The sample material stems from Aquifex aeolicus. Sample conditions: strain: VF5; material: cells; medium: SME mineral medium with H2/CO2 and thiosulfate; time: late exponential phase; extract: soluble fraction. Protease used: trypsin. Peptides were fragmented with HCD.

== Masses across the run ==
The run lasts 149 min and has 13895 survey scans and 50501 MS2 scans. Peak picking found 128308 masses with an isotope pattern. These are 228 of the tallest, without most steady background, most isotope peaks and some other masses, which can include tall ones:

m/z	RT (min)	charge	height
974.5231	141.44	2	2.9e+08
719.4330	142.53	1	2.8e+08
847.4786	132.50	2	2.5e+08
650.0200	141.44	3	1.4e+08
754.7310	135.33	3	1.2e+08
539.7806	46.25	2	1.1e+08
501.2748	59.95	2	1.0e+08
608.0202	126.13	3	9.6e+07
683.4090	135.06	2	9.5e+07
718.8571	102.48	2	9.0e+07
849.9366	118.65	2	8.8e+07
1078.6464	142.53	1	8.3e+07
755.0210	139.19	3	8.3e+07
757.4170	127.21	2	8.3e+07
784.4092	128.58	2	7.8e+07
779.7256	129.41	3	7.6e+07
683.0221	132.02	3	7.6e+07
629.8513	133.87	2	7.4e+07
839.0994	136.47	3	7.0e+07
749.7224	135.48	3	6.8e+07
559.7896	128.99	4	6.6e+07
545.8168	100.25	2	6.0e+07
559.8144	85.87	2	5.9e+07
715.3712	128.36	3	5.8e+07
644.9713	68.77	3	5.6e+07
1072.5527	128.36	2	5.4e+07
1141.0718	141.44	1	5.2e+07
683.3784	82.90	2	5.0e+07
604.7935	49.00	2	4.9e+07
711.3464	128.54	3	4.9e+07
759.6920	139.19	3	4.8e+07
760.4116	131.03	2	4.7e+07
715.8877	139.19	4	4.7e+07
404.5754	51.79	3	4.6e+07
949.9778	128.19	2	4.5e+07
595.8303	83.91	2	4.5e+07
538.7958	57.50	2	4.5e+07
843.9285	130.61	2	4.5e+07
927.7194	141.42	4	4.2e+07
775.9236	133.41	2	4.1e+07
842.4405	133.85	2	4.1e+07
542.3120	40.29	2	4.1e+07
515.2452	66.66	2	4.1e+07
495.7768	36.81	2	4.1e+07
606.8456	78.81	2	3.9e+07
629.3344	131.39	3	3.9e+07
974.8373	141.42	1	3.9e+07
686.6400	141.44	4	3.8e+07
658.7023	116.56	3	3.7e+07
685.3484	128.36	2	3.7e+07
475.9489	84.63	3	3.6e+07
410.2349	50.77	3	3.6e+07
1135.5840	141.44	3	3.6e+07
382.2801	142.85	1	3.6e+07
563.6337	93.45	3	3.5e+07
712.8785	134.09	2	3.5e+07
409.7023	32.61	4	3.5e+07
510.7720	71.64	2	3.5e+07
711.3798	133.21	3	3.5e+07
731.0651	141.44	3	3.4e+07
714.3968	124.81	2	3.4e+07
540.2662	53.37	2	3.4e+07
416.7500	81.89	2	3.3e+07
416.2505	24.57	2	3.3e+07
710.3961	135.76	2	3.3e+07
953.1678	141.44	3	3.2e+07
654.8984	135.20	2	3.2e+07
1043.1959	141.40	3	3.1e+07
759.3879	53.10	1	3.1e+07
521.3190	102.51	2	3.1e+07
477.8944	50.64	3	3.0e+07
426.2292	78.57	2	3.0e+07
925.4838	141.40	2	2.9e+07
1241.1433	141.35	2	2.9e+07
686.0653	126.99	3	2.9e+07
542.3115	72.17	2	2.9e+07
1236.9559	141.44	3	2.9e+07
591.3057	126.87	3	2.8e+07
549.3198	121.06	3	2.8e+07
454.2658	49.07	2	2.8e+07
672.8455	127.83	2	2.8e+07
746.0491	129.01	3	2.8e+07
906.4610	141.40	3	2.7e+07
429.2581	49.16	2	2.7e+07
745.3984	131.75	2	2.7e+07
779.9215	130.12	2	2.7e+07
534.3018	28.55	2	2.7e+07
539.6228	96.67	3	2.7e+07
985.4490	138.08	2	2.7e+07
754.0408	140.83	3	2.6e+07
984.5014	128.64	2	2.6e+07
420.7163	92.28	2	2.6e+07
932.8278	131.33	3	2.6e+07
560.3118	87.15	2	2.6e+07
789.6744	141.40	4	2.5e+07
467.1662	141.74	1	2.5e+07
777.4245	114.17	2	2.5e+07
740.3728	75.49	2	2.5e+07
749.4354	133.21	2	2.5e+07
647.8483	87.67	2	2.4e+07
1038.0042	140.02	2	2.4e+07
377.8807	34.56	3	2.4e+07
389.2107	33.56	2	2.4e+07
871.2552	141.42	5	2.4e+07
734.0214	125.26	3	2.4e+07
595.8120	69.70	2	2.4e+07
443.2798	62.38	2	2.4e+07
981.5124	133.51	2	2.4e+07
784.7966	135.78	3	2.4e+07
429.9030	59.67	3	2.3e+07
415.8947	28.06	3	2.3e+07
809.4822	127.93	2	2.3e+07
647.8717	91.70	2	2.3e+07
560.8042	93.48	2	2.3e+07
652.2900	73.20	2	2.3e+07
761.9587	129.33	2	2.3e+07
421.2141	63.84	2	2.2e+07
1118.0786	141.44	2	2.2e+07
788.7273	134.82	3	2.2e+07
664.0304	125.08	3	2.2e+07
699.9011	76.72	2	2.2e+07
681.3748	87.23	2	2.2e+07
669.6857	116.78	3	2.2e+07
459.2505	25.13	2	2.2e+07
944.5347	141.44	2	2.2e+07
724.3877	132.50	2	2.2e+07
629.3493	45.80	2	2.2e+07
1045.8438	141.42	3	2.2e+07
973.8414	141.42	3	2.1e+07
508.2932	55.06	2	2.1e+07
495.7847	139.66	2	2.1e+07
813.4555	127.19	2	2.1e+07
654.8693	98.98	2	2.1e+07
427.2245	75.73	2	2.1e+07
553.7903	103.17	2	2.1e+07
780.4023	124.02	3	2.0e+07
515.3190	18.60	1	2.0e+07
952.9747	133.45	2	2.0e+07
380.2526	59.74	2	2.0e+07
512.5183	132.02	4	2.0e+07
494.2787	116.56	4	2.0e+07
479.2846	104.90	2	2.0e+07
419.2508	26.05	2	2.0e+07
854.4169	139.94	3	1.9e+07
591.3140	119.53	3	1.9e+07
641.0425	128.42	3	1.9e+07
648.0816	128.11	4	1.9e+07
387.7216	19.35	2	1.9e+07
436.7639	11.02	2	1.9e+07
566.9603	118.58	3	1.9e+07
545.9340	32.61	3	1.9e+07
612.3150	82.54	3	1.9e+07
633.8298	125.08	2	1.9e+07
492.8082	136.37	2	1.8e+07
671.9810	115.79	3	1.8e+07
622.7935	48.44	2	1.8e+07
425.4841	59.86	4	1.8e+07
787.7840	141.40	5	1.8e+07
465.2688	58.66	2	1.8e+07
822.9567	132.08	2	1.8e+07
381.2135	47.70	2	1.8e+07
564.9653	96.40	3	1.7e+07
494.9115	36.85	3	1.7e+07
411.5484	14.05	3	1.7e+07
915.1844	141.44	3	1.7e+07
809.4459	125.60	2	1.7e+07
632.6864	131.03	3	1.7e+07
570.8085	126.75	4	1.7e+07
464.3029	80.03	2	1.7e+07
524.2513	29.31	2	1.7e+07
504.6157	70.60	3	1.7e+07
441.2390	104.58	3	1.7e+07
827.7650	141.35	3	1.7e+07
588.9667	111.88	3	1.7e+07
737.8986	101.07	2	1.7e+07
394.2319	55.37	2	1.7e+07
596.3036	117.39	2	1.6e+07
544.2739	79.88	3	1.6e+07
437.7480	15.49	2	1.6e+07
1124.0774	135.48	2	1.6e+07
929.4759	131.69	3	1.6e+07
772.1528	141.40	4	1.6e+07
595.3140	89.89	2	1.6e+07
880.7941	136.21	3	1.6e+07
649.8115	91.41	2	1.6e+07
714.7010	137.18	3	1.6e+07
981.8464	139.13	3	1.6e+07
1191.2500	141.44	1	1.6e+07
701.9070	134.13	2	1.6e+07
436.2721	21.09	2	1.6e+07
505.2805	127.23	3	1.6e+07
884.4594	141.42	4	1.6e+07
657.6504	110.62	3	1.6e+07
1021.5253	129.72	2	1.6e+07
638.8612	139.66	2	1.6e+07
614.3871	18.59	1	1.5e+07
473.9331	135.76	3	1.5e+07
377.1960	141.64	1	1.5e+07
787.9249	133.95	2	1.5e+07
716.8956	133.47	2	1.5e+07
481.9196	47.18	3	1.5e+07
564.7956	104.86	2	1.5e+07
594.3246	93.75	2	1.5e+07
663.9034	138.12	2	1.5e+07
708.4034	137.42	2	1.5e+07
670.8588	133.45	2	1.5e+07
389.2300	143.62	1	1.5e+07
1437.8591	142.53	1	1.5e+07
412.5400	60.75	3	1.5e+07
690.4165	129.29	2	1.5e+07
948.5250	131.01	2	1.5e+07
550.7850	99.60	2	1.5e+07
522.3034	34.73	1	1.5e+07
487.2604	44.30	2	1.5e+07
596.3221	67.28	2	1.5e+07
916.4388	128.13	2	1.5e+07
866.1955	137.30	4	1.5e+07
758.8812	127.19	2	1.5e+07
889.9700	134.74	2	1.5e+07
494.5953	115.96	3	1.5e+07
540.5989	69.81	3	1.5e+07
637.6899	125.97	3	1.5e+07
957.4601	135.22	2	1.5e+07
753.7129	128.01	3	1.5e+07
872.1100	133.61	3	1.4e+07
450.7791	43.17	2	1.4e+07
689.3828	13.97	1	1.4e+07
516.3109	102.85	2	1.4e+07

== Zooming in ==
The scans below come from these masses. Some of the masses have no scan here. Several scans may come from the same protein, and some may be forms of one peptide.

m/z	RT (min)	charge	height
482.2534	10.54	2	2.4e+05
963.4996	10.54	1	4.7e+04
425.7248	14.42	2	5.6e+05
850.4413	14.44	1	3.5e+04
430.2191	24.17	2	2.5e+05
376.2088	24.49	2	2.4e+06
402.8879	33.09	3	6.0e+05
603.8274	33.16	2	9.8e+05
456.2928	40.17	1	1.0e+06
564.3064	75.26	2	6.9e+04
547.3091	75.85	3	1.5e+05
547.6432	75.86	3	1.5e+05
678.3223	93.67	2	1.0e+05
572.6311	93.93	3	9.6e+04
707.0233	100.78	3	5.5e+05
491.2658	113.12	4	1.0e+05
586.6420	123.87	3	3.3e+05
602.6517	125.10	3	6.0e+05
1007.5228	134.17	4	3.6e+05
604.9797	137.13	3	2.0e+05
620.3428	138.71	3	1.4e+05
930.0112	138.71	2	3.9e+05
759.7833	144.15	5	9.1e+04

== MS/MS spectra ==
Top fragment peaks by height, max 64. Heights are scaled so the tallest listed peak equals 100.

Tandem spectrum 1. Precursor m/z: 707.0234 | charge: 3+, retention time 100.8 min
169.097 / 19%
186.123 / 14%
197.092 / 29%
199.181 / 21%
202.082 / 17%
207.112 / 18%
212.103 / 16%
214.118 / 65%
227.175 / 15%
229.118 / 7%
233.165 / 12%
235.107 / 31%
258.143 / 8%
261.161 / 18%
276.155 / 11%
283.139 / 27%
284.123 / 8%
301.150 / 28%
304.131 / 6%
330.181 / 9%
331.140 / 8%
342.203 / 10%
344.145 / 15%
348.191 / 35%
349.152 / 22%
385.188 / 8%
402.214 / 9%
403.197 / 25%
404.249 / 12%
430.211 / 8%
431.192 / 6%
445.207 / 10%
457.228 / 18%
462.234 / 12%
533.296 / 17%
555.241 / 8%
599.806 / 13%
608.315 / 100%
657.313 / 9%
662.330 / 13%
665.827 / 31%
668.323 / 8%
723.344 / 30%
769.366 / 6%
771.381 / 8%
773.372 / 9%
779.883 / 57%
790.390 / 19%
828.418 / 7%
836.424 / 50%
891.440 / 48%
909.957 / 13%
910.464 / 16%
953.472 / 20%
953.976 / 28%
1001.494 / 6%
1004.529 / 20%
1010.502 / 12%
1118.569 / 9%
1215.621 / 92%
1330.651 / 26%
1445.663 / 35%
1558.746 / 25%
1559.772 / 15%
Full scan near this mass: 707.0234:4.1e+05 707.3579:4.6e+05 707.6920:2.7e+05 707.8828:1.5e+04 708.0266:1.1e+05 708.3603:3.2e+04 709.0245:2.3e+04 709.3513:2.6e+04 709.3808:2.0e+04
Plausible peptides: {"VNSFLLDDPNLTQEEKEK": "99%"}
Protein: Gluconokinase (aq_288, O66641)
Assigned peaks: a(2) (186.123); b(2)-NH3 (197.092); internal LL-CO (199.181); internal NS (202.082); internal SF-CO (207.112); internal PN (212.103); b(2) (214.118); internal LL (227.175); internal LD (229.118); internal FL-CO (233.165); internal SF (235.107); y(2)-H2O (258.143); internal FL (261.161); y(2) (276.155); b(3)-H2O (283.139); b(3)-NH3 (284.123); b(3) (301.150); internal SFL-H2O (330.181); internal NSF-H2O (331.140); internal LLD (342.203); internal LDD (344.145); internal SFL (348.191); internal NSF (349.152); y(3) (404.249); b(4)-H2O (430.211); b(4)-NH3 (431.192); internal LLDD (457.228); internal NSFL (462.234); y(4) (533.296); y(10)-NH3++ (599.806); y(10)++ (608.315); y(11)-NH3++ (657.313); y(5) (662.330); y(11)++ (665.827); y(12)++ (723.344); y(6)-NH3 (773.372); y(13)++ (779.883); y(6) (790.390); y(14)++ (836.424); y(7) (891.440); y(15)++ (909.957); y(15)++ isotope (910.464); y(16)++ (953.472); y(16)++ isotope (953.976); b(9) (1001.494); y(8) (1004.529); y(17)++ (1010.502); y(9) (1118.569); y(10) (1215.621); y(11) (1330.651); y(12) (1445.663); y(13) (1558.746)

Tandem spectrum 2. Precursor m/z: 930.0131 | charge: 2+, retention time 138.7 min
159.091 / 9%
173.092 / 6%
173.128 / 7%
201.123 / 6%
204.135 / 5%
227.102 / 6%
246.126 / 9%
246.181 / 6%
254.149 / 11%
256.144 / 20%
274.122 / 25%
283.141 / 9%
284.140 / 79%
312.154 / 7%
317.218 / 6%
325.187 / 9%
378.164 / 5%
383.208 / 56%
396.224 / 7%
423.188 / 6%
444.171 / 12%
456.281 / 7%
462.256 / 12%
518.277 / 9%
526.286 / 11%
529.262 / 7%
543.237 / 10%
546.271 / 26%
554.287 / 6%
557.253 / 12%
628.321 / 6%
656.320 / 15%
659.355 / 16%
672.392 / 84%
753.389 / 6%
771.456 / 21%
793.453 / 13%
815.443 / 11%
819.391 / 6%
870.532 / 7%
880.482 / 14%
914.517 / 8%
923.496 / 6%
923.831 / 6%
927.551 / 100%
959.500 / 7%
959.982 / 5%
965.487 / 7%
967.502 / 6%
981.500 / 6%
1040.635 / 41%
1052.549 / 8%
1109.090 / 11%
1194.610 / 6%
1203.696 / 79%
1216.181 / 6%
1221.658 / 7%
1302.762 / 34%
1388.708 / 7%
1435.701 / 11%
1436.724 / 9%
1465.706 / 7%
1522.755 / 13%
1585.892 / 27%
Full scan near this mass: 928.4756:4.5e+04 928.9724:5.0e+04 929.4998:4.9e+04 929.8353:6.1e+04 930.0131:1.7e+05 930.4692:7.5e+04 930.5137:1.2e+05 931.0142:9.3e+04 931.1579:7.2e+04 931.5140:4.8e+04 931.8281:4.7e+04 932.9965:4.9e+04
Plausible peptides: {"LC[Carbamidomethyl]PWVYIGVVPISEVK": "99%"}
Protein: Gluconokinase (aq_288, O66641)
Assigned peaks: imm(W) (159.091); internal IS-CO (173.128); internal IS (201.123); a(2) (246.126); y(2) (246.181); internal PW-CO (256.144); b(2) (274.122); internal PW (284.140); internal PWV (383.208); internal C[Carbamidomethyl]PW (444.171); y(4) (462.256); internal PISEV (526.286); a(4) (529.262); internal C[Carbamidomethyl]PWV (543.237); internal PWVY (546.271); b(4) (557.253); b(5) (656.320); internal PWVYI (659.355); y(6) (672.392); y(7) (771.456); y(14)++ (793.453); b(6) (819.391); y(8) (870.532); y(9) (927.551); y(10) (1040.635); y(11) (1203.696); y(12) (1302.762); y(14) (1585.892)

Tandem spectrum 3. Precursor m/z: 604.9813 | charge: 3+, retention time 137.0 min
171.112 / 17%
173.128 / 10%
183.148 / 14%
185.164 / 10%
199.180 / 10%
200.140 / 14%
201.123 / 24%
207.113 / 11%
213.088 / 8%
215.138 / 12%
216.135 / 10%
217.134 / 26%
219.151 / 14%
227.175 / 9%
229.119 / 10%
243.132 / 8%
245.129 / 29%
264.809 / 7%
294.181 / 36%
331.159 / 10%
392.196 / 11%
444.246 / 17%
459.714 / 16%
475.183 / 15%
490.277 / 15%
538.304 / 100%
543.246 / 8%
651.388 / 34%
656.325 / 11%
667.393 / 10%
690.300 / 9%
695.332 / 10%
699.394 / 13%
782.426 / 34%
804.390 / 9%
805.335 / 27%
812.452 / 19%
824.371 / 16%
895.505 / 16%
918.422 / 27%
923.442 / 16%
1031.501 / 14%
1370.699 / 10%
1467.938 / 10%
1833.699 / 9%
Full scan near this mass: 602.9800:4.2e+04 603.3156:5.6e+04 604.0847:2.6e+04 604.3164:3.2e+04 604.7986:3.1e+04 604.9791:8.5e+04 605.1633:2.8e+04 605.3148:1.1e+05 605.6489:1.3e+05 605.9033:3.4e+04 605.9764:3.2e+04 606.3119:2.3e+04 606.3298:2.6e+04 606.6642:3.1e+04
Plausible peptides: {"ISKDPDFDLMLPFFK": "99%"}
Protein: Gluconokinase (aq_288, O66641)
Assigned peaks: a(2) (173.128); b(2) (201.123); internal DP (213.088); internal SK (216.135); internal PF-CO (217.134); internal DL (229.119); internal PF (245.129); y(2) (294.181); internal SKD (331.159); internal PFF (392.196); b(4) (444.246); b(8)++ (459.714); internal DPDF (475.183); y(4) (538.304); y(5) (651.388); b(6) (656.325); y(6) (782.426); y(7) (895.505); b(8) (918.422); b(9) (1031.501)

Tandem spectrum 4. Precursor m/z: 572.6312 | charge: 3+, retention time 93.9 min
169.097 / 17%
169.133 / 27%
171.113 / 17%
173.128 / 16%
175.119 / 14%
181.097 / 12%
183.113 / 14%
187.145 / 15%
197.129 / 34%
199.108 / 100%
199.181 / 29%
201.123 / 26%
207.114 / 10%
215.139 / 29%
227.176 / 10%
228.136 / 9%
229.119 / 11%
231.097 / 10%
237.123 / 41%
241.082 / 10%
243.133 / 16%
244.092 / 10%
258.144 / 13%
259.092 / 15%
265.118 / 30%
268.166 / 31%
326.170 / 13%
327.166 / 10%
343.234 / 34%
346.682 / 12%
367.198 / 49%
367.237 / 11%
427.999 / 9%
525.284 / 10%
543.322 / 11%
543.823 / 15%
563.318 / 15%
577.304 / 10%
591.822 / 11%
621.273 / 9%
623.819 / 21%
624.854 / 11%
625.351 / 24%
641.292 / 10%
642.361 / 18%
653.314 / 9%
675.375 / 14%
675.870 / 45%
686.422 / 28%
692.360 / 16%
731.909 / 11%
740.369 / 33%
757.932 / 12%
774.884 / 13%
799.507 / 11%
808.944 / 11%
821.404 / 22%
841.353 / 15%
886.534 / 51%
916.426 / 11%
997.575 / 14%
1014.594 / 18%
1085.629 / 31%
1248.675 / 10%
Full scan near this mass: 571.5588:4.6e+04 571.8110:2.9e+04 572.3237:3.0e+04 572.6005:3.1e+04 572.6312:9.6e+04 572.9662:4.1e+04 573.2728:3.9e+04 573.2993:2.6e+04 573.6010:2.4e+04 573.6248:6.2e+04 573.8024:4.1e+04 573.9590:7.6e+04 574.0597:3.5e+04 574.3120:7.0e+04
Plausible peptides: no confident match

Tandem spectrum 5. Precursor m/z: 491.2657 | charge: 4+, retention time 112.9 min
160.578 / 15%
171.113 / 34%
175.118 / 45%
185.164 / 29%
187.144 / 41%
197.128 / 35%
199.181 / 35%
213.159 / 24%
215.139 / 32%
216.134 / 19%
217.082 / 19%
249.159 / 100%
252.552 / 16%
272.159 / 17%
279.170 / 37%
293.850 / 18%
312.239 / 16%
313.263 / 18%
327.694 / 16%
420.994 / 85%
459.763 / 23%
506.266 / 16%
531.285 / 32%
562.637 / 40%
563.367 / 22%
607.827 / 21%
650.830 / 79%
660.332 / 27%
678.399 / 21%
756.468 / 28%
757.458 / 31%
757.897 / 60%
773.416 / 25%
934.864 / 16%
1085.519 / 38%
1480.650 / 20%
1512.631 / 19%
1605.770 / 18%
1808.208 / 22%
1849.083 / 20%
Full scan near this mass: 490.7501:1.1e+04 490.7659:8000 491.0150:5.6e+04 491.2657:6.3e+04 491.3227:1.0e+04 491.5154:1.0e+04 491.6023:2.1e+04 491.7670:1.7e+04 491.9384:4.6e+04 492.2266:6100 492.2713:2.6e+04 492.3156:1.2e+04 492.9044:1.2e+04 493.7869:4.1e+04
Plausible peptides: {"YIGITISKEDYDFIKR via the M+1 peak": "90%"}
Protein: Gluconokinase (aq_288, O66641)
Assigned peaks: y(1) (175.118); a(2) (249.159); internal GIT (272.159); y(4) (563.367); y(10)++ (650.830); y(5) (678.399); y(12)++ (757.897); y(8) (1085.519)

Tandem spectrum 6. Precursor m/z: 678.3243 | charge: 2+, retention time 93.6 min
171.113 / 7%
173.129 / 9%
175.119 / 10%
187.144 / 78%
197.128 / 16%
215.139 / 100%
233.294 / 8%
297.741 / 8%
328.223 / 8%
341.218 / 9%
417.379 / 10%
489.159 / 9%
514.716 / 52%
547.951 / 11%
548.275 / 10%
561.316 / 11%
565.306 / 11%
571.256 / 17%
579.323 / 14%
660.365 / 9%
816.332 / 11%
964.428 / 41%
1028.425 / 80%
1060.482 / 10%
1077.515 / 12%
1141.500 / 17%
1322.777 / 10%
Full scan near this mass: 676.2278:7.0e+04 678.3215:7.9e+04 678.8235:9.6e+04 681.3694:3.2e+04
Plausible peptides: {"TLLPDM[Oxidation]EETYK": "90%"}
Protein: Thiazole synthase (thiG, O67926)
Assigned peaks: a(2) (187.144); b(2)-H2O (197.128); b(2) (215.139); b(3) (328.223); y(8)++ (514.716); y(9)++ (571.256); y(8)-CH4SO (964.428); y(8) (1028.425); y(9)-CH4SO (1077.515); y(9) (1141.500)

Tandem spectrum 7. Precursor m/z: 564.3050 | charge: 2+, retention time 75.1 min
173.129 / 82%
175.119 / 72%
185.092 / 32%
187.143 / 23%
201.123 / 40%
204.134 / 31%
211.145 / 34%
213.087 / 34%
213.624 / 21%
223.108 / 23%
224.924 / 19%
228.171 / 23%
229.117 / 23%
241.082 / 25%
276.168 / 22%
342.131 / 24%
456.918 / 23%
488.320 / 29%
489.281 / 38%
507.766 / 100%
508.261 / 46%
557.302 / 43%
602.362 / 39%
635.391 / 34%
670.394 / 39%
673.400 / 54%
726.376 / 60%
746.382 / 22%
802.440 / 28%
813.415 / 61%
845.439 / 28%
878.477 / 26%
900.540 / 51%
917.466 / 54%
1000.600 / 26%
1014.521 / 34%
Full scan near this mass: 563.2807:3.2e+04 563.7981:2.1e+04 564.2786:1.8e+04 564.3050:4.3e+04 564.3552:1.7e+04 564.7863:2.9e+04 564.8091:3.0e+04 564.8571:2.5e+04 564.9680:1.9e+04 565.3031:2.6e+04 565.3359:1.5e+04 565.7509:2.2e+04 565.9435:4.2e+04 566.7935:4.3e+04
Plausible peptides: {"IPDEAILSNR": "99%"}
Protein: Gluconokinase (aq_288, O66641)
Assigned peaks: y(1) (175.119); b(2) (211.145); internal PDE (342.131); y(4) (489.281); y(9)++ (507.766); y(5) (602.362); y(6) (673.400); y(7) (802.440); y(8) (917.466); y(9) (1014.521)

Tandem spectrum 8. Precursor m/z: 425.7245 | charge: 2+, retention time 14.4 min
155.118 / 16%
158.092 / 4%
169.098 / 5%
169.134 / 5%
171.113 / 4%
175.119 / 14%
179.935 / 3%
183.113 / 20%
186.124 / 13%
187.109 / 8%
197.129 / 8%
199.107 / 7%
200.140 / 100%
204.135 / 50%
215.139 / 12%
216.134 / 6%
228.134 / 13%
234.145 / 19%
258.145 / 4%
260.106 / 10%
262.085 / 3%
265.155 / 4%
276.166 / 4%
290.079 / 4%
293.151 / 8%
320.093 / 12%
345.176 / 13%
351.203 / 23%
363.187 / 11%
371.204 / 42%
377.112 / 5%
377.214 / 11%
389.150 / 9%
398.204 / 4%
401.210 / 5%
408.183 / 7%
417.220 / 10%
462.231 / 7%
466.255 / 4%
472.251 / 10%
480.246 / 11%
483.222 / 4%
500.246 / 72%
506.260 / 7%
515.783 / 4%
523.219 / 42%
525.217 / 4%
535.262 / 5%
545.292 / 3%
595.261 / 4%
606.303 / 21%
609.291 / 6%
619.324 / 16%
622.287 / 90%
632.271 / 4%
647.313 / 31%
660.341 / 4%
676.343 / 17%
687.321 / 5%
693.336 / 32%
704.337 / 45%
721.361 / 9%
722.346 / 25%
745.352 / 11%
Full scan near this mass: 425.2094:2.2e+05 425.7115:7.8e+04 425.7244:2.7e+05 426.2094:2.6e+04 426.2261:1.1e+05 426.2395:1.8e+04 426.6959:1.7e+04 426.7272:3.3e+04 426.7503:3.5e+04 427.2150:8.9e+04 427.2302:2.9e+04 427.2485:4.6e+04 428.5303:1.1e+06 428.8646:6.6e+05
Plausible peptides: {"RVDEFGK": "99%"}
Protein: Gluconokinase (aq_288, O66641)
Assigned peaks: y(2)-H2O (186.124); y(2)-NH3 (187.109); y(2) (204.135); y(3) (351.203); b(3) (371.204); y(4)-H2O (462.231); a(4) (472.251); y(4) (480.246); b(4)-NH3 (483.222); b(4) (500.246); a(5) (619.324); b(5) (647.313); a(6) (676.343); b(6) (704.337)

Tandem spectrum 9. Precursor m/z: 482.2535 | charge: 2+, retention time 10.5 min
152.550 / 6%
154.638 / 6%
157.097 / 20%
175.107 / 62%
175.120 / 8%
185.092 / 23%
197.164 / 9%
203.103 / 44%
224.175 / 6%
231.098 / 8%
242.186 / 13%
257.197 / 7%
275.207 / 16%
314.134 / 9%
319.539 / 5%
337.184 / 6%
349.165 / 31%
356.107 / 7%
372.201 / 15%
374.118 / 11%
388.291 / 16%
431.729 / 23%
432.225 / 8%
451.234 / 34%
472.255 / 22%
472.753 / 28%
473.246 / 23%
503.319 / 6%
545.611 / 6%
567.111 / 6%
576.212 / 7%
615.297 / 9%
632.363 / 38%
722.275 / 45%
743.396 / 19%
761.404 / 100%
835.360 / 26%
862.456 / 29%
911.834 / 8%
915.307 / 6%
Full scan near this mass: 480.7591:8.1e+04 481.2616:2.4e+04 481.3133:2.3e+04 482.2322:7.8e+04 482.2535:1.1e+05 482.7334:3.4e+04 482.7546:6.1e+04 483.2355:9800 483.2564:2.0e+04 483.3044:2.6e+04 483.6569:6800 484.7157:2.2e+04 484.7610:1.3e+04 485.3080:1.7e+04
Plausible peptides: {"TTEEDLKK": "99%"}
Protein: Gluconokinase (aq_288, O66641)
Assigned peaks: a(2) (175.107); b(2)-H2O (185.092); b(2) (203.103); internal TE (231.098); internal LK (242.186); y(2)-H2O (257.197); y(2) (275.207); b(3)-H2O (314.134); internal EED-H2O (356.107); y(6)-H2O++ (372.201); internal EED (374.118); y(3) (388.291); y(7)++ (431.729); precursor-H2O++ (473.246); y(4) (503.319); b(5) (576.212); y(5) (632.363); y(6)-H2O (743.396); y(6) (761.404); y(7) (862.456)

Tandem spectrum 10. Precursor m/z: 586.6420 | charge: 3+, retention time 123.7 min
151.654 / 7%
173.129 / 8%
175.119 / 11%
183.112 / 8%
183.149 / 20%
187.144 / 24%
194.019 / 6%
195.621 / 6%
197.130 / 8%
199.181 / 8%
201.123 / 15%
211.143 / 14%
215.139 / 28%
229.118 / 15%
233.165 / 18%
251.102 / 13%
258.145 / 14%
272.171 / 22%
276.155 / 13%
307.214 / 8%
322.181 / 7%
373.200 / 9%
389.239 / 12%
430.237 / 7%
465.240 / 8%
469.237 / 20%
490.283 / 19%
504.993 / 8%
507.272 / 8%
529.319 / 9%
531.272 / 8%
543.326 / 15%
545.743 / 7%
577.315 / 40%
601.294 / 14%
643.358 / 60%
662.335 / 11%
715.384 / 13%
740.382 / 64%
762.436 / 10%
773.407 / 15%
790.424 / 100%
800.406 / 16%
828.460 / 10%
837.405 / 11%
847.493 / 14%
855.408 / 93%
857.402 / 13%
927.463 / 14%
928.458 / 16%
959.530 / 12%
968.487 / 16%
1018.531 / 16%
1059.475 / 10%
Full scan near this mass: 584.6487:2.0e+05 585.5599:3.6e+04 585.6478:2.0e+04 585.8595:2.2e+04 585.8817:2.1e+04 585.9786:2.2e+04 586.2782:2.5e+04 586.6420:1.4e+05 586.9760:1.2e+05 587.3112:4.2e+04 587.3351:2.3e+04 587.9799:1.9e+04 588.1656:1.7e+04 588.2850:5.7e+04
Plausible peptides: {"KPVNFGFLDYSTLEK": "99%"}
Protein: Gluconokinase (aq_288, O66641)
Assigned peaks: internal TL-CO (187.144); internal PV (197.130); internal LD-CO (201.123); internal TL (215.139); internal LD (229.118); internal YS (251.102); y(2)-H2O (258.145); y(2) (276.155); b(3)-H2O (307.214); b(6)++ (322.181); y(3) (389.239); y(4) (490.283); y(5) (577.315); b(6) (643.358); y(6) (740.382); b(7) (790.424); y(7)-H2O (837.405); y(7) (855.408); y(8) (968.487); b(9) (1018.531)

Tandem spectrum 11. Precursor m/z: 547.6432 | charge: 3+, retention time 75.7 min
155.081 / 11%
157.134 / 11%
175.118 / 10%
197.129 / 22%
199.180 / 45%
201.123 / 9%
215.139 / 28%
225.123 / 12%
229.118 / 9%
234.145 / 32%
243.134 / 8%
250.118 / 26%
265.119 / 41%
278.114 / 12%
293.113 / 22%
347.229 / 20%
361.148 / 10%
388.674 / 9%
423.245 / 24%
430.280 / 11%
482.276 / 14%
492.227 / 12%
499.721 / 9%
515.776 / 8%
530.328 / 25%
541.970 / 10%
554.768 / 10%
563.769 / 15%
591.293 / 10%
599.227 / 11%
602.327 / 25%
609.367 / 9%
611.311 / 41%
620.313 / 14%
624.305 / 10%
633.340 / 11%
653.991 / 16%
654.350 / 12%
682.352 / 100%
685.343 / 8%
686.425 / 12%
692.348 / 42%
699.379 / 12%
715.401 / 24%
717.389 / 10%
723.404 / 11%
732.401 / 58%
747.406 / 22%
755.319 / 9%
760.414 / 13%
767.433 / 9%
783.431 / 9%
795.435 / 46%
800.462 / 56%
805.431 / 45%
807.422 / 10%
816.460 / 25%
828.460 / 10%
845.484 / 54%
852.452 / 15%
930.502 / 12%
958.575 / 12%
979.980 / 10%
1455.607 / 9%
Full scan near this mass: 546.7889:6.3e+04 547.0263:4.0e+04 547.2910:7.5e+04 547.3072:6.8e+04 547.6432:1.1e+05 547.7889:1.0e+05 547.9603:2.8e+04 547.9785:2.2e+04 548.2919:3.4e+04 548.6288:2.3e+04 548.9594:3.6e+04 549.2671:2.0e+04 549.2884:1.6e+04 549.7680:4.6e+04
Plausible peptides: {"RIPDEAILSNRLDK via the M+1 peak": "99%"}
Protein: Gluconokinase (aq_288, O66641)
Assigned peaks: b(3)-H2O++ (175.118); y(7)++ (423.245); b(4) (482.276); b(5) (611.311); b(6) (682.352); y(6) (732.401); b(13)++ (747.406); b(7) (795.435); y(7)-NH3 (828.460); y(7) (845.484); y(8) (958.575)

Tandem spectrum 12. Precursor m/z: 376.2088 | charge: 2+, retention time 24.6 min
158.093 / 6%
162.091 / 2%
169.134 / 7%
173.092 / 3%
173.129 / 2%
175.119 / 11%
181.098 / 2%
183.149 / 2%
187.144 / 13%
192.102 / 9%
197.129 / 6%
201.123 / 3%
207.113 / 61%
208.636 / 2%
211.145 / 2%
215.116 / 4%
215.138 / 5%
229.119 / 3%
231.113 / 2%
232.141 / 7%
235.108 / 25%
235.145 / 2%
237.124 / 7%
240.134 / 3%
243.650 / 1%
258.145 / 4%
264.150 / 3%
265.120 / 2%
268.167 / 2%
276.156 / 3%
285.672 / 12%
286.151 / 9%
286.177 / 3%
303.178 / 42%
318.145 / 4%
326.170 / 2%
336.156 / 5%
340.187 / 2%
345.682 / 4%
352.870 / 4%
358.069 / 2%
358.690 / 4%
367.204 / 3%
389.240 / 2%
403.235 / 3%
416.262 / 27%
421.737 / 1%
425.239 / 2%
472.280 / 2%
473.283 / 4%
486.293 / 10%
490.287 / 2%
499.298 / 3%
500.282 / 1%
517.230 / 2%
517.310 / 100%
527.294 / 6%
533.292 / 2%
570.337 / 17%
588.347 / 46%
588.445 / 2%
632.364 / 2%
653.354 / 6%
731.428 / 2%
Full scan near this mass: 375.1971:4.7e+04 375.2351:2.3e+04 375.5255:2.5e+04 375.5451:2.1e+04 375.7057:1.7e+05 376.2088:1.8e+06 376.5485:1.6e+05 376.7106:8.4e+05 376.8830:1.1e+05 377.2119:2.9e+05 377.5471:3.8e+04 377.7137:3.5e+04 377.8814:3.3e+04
Plausible peptides: {"YATIAGR": "99%"}
Protein: Thiazole synthase (thiG, O67926)
Assigned peaks: y(1)-NH3 (158.093); internal AT (173.092); y(1) (175.119); internal TI-CO (187.144); internal TI-H2O (197.129); a(2) (207.113); y(4)++ (208.636); y(2)-NH3 (215.116); internal TI (215.138); y(2) (232.141); b(2) (235.108); internal ATI-H2O (268.167); y(6)-H2O++ (285.672); y(3)-NH3 (286.151); internal ATI (286.177); y(3) (303.178); b(3)-H2O (318.145); b(3) (336.156); precursor-H2O++ (367.204); y(4) (416.262); y(5)-H2O (499.298); y(5)-NH3 (500.282); y(5) (517.310); y(6)-H2O (570.337); y(6) (588.347)

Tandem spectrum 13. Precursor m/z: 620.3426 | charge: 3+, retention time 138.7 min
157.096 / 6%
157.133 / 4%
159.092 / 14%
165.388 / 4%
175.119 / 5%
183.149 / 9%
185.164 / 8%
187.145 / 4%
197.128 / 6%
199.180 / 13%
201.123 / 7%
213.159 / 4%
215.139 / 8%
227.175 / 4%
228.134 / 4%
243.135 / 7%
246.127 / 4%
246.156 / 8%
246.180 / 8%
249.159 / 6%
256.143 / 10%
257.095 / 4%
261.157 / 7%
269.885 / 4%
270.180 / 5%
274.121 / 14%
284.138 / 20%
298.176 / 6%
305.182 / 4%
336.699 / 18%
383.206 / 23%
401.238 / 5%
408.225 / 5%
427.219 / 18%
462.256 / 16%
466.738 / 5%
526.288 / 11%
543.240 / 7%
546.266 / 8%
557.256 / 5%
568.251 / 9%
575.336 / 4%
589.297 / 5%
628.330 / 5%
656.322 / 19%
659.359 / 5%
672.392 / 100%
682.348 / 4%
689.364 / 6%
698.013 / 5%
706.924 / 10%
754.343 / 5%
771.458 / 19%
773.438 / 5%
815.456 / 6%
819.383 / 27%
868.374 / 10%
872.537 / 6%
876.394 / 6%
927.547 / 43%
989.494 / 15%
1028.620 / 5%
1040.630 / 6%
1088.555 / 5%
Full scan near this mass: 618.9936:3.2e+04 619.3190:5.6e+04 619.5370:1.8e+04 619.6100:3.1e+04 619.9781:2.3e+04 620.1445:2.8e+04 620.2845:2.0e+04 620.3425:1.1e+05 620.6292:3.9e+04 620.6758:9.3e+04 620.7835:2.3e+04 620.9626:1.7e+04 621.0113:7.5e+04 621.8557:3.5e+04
Same neutral mass as scan 2, in a different charge state and at about the same time. Recurring here: that scan's b(5), b(6), y(2), y(4), y(6), y(7), y(9) and y(10).
Plausible peptides: {"LC[Carbamidomethyl]PWVYIGVVPISEVK": "99%"}
Protein: Gluconokinase (aq_288, O66641)
Assigned peaks: internal GV (157.096); imm(W) (159.092); internal VP (197.128); internal IS (201.123); a(2) (246.127); y(2) (246.180); internal PW-CO (256.143); internal IGV (270.180); b(2) (274.121); internal PW (284.138); internal PIS (298.176); y(6)++ (336.699); internal PWV (383.206); internal PISE (427.219); y(4) (462.256); internal PISEV (526.288); internal C[Carbamidomethyl]PWV (543.240); internal PWVY (546.266); b(4) (557.256); y(5) (575.336); b(5) (656.322); y(6) (672.392); y(7) (771.458); b(6) (819.383); y(9) (927.547); b(8) (989.494); y(10) (1040.630); b(9) (1088.555)

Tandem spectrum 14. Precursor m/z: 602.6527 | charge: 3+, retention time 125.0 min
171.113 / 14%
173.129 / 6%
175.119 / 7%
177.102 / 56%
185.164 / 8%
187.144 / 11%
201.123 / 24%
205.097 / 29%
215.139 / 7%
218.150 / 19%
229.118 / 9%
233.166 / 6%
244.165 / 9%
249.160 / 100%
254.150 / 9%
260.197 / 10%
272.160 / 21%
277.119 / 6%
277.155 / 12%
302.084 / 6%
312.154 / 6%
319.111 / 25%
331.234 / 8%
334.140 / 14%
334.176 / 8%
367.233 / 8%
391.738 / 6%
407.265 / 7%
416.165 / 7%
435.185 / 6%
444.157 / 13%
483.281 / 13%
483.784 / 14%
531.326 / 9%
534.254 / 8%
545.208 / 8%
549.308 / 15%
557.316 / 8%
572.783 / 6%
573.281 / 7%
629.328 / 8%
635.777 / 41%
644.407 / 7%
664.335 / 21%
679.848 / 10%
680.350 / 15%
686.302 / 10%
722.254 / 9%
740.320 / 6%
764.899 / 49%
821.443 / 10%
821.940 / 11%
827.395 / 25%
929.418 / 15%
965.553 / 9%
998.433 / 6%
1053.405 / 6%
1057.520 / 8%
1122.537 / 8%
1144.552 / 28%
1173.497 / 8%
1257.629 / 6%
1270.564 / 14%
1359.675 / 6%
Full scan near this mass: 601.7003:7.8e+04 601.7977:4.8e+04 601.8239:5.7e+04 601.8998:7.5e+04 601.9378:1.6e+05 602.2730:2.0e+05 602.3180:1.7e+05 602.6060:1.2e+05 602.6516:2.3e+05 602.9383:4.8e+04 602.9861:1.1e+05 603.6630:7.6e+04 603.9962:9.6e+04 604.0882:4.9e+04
Plausible peptides: {"YIGITISKEDYDFIK via the M+1 peak": "99%"}
Protein: Gluconokinase (aq_288, O66641)
Assigned peaks: a(2) (249.160); internal GIT-H2O (254.150); y(2) (260.197); internal GIT (272.160); b(2) (277.155); b(3) (334.176); y(3) (407.265); y(9)++ (572.783); y(9)++ isotope (573.281); y(10)++ (629.328); y(11)++ (679.848); y(11)++ isotope (680.350); y(13)++ (764.899); y(14)++ (821.443); y(14)++ isotope (821.940); y(7) (929.418); y(8) (1057.520); y(9) (1144.552); y(10) (1257.629)

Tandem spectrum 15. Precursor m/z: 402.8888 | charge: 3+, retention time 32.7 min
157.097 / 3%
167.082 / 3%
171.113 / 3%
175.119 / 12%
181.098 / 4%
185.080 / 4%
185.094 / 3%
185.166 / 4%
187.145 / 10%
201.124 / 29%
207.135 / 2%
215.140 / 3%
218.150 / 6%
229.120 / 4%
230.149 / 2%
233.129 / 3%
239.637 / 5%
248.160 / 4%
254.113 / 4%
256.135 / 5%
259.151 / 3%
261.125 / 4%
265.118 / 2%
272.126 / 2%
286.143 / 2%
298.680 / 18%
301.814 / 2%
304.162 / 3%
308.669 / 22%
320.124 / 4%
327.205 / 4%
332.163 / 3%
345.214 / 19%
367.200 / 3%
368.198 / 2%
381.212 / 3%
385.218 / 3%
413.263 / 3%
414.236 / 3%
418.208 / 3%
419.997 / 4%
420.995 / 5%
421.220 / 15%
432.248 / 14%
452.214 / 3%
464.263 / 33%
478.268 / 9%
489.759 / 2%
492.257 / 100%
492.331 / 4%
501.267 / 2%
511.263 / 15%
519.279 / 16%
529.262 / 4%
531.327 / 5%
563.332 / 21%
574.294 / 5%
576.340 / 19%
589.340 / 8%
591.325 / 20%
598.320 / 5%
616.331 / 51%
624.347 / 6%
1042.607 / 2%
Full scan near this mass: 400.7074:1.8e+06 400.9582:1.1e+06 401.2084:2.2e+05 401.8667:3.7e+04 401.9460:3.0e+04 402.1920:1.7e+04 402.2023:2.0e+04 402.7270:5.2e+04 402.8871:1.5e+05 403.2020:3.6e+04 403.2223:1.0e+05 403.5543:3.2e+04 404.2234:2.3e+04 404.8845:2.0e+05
Plausible peptides: {"RTYAVPSSPTK": "99%"}
Protein: Thiazole synthase (thiG, O67926)
Assigned peaks: internal PS-CO (157.097); internal PS-H2O (167.082); internal AV (171.113); internal PS (185.094); y(2)-H2O (230.149); y(2) (248.160); internal PSS-H2O (254.113); internal TY (265.118); internal PSS (272.126); internal SPT (286.143); y(6)++ (308.669); y(3)-H2O (327.205); y(3) (345.214); y(4)-H2O (414.236); b(3) (421.220); y(4) (432.248); a(4) (464.263); b(4) (492.257); y(5)-H2O (501.267); y(5) (519.279); a(5) (563.332); b(5)-NH3 (574.294); b(5) (591.325); y(6)-H2O (598.320); y(6) (616.331)

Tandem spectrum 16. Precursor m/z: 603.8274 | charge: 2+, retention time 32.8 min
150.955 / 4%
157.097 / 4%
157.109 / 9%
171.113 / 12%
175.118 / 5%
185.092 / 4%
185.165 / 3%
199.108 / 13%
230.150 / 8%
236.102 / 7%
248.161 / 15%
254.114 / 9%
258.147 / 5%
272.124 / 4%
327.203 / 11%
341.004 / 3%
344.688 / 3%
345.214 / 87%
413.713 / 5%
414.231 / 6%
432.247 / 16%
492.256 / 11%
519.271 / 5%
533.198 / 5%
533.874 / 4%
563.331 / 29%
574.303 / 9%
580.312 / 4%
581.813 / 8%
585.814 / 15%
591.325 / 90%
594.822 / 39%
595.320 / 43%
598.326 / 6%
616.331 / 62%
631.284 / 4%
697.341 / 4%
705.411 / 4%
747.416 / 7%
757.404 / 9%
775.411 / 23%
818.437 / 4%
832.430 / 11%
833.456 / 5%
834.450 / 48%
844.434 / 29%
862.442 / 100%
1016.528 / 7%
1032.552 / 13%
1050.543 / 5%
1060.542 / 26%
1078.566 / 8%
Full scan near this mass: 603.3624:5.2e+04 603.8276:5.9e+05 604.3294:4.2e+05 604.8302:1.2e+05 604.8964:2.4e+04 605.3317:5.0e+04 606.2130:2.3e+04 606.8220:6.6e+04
The same neutral mass as scan 15, at another charge and at about the same time. The peaks in common include that scan's b(4), b(5), y(2), y(3), y(4), y(5) and y(6).
Plausible peptides: {"RTYAVPSSPTK": "99%"}
Protein: Thiazole synthase (thiG, O67926)
Assigned peaks: internal PS-CO (157.097); internal AV (171.113); internal PS (185.092); internal PT (199.108); y(2)-H2O (230.150); y(2) (248.161); internal PSS-H2O (254.114); internal PSS (272.124); y(3)-H2O (327.203); b(6)++ (344.688); y(3) (345.214); y(4)-H2O (414.231); y(4) (432.247); b(4) (492.256); y(5) (519.271); a(5) (563.331); b(5)-NH3 (574.303); b(5) (591.325); precursor-H2O++ (594.822); precursor-NH3++ (595.320); y(6)-H2O (598.326); y(6) (616.331); a(7) (747.416); b(7)-H2O (757.404); b(7) (775.411); a(8) (834.450); b(8)-H2O (844.434); b(8) (862.442); a(10) (1032.552); y(10) (1050.543); b(10) (1060.542)

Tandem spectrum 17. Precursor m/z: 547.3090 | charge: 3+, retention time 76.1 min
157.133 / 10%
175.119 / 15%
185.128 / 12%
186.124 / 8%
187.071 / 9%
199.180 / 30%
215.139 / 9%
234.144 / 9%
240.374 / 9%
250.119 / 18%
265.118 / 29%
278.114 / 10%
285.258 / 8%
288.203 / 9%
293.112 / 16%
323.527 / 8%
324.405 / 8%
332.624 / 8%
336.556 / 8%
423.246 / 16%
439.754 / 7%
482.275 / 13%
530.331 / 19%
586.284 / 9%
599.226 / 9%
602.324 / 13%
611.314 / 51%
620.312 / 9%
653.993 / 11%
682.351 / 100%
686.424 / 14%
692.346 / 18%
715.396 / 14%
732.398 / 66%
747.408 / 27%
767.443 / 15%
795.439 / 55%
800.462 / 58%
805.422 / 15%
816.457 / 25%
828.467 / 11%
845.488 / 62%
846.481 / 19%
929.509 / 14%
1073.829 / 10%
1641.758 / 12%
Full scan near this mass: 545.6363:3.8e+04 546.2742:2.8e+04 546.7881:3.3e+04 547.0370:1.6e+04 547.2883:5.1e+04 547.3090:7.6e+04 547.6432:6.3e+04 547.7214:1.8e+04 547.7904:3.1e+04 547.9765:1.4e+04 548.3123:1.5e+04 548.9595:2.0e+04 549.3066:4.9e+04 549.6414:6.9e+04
Plausible peptides: {"RIPDEAILSNRLDK": "90%"}
Protein: Gluconokinase (aq_288, O66641)
Assigned peaks: internal AI-CO (157.133); b(3)-H2O++ (175.119); internal AI (185.128); y(7)++ (423.246); b(4) (482.275); b(5) (611.314); b(6) (682.351); y(6) (732.398); b(13)++ (747.408); a(7) (767.443); b(7) (795.439); y(7)-NH3 (828.467); y(7) (845.488)

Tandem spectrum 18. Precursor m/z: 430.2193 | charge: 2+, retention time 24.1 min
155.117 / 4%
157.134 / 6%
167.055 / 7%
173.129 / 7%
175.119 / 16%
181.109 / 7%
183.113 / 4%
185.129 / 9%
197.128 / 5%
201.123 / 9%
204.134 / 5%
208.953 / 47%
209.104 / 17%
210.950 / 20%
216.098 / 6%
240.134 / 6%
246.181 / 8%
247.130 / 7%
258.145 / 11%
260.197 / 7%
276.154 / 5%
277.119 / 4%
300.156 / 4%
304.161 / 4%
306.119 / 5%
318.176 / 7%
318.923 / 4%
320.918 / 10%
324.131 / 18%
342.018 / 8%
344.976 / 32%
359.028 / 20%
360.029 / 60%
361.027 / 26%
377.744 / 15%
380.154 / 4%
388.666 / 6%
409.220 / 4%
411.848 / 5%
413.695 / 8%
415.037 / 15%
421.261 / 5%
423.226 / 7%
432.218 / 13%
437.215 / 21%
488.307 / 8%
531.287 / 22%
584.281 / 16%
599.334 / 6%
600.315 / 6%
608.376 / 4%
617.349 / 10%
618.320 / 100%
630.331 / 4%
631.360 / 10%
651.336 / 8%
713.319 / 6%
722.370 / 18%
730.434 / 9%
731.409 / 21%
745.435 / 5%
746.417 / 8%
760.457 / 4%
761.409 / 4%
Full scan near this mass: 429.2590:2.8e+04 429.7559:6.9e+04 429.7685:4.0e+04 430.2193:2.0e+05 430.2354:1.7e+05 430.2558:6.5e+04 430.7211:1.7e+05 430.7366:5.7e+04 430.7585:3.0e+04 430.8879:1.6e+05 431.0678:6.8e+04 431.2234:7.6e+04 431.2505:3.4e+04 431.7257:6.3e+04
Plausible peptides: {"HADIFEK": "99%"}
Protein: Gluconokinase (aq_288, O66641)
Assigned peaks: a(2) (181.109); b(2) (209.104); y(2)-H2O (258.145); y(2) (276.154); b(3)-H2O (306.119); b(3) (324.131); a(4) (409.220); y(3) (423.226); b(4) (437.215); b(5) (584.281); y(5) (651.336); b(6) (713.319); y(6) (722.370)
Probably mixed in: GAISVQER, charge 2, m/z 430.24; its peaks: y(1) (175.119); y(2) (304.161); y(3) (432.218); y(4) (531.287); y(5) (618.320); y(6) (731.409)

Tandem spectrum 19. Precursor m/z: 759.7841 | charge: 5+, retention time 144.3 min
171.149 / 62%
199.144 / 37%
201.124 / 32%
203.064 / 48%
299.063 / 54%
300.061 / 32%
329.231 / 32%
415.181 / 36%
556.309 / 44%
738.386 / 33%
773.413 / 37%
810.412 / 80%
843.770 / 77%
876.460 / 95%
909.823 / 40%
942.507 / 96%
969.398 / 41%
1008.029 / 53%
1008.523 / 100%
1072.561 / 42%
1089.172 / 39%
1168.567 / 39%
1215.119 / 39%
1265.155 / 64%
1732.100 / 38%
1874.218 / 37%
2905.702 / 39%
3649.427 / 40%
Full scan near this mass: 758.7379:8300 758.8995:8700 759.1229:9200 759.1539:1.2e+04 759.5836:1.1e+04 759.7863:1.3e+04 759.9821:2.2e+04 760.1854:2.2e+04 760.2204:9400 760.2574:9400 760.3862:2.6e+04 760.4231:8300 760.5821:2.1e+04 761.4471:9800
Plausible peptides: no reliable match

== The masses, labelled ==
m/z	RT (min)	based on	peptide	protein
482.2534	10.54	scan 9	TTEEDLKK	Gluconokinase (O66641)
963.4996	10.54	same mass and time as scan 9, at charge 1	TTEEDLKK	Gluconokinase (O66641)
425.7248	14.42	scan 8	RVDEFGK	Gluconokinase (O66641)
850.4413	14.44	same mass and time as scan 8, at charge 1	RVDEFGK	Gluconokinase (O66641)
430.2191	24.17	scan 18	HADIFEK	Gluconokinase (O66641)
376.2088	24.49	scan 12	YATIAGR	thiG
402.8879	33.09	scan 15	RTYAVPSSPTK	thiG
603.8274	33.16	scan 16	RTYAVPSSPTK	thiG
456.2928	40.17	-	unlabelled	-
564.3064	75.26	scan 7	IPDEAILSNR	Gluconokinase (O66641)
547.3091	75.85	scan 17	RIPDEAILSNRLDK	Gluconokinase (O66641)
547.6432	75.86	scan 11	RIPDEAILSNRLDK via the M+1 peak	Gluconokinase (O66641)
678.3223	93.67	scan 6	TLLPDM[Oxidation]EETYK	thiG
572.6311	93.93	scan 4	unlabelled	-
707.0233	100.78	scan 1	VNSFLLDDPNLTQEEKEK	Gluconokinase (O66641)
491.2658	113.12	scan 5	YIGITISKEDYDFIKR via the M+1 peak	Gluconokinase (O66641)
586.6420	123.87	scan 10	KPVNFGFLDYSTLEK	Gluconokinase (O66641)
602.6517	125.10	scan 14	YIGITISKEDYDFIK via the M+1 peak	Gluconokinase (O66641)
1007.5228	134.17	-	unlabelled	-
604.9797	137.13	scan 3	ISKDPDFDLMLPFFK	Gluconokinase (O66641)
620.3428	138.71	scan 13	LC[Carbamidomethyl]PWVYIGVVPISEVK	Gluconokinase (O66641)
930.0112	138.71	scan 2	LC[Carbamidomethyl]PWVYIGVVPISEVK	Gluconokinase (O66641)
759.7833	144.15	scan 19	unlabelled	-

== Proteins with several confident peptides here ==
- Scans 1, 2, 3, 5, 7, 8, 9, 10, 11, 13, 14, 17 and 18: 11 peptides of Gluconokinase (aq_288, O66641). These scans cover residues 35-49, 64-79, 99-120, 134-140, 158-173, 182-188, 261-275 and 285-302 of its 322 residues.
- Scans 6, 12, 15 and 16: 3 peptides of Thiazole synthase (thiG, O67926). These scans cover residues 116-126, 234-240 and 251-261 of its 267 residues.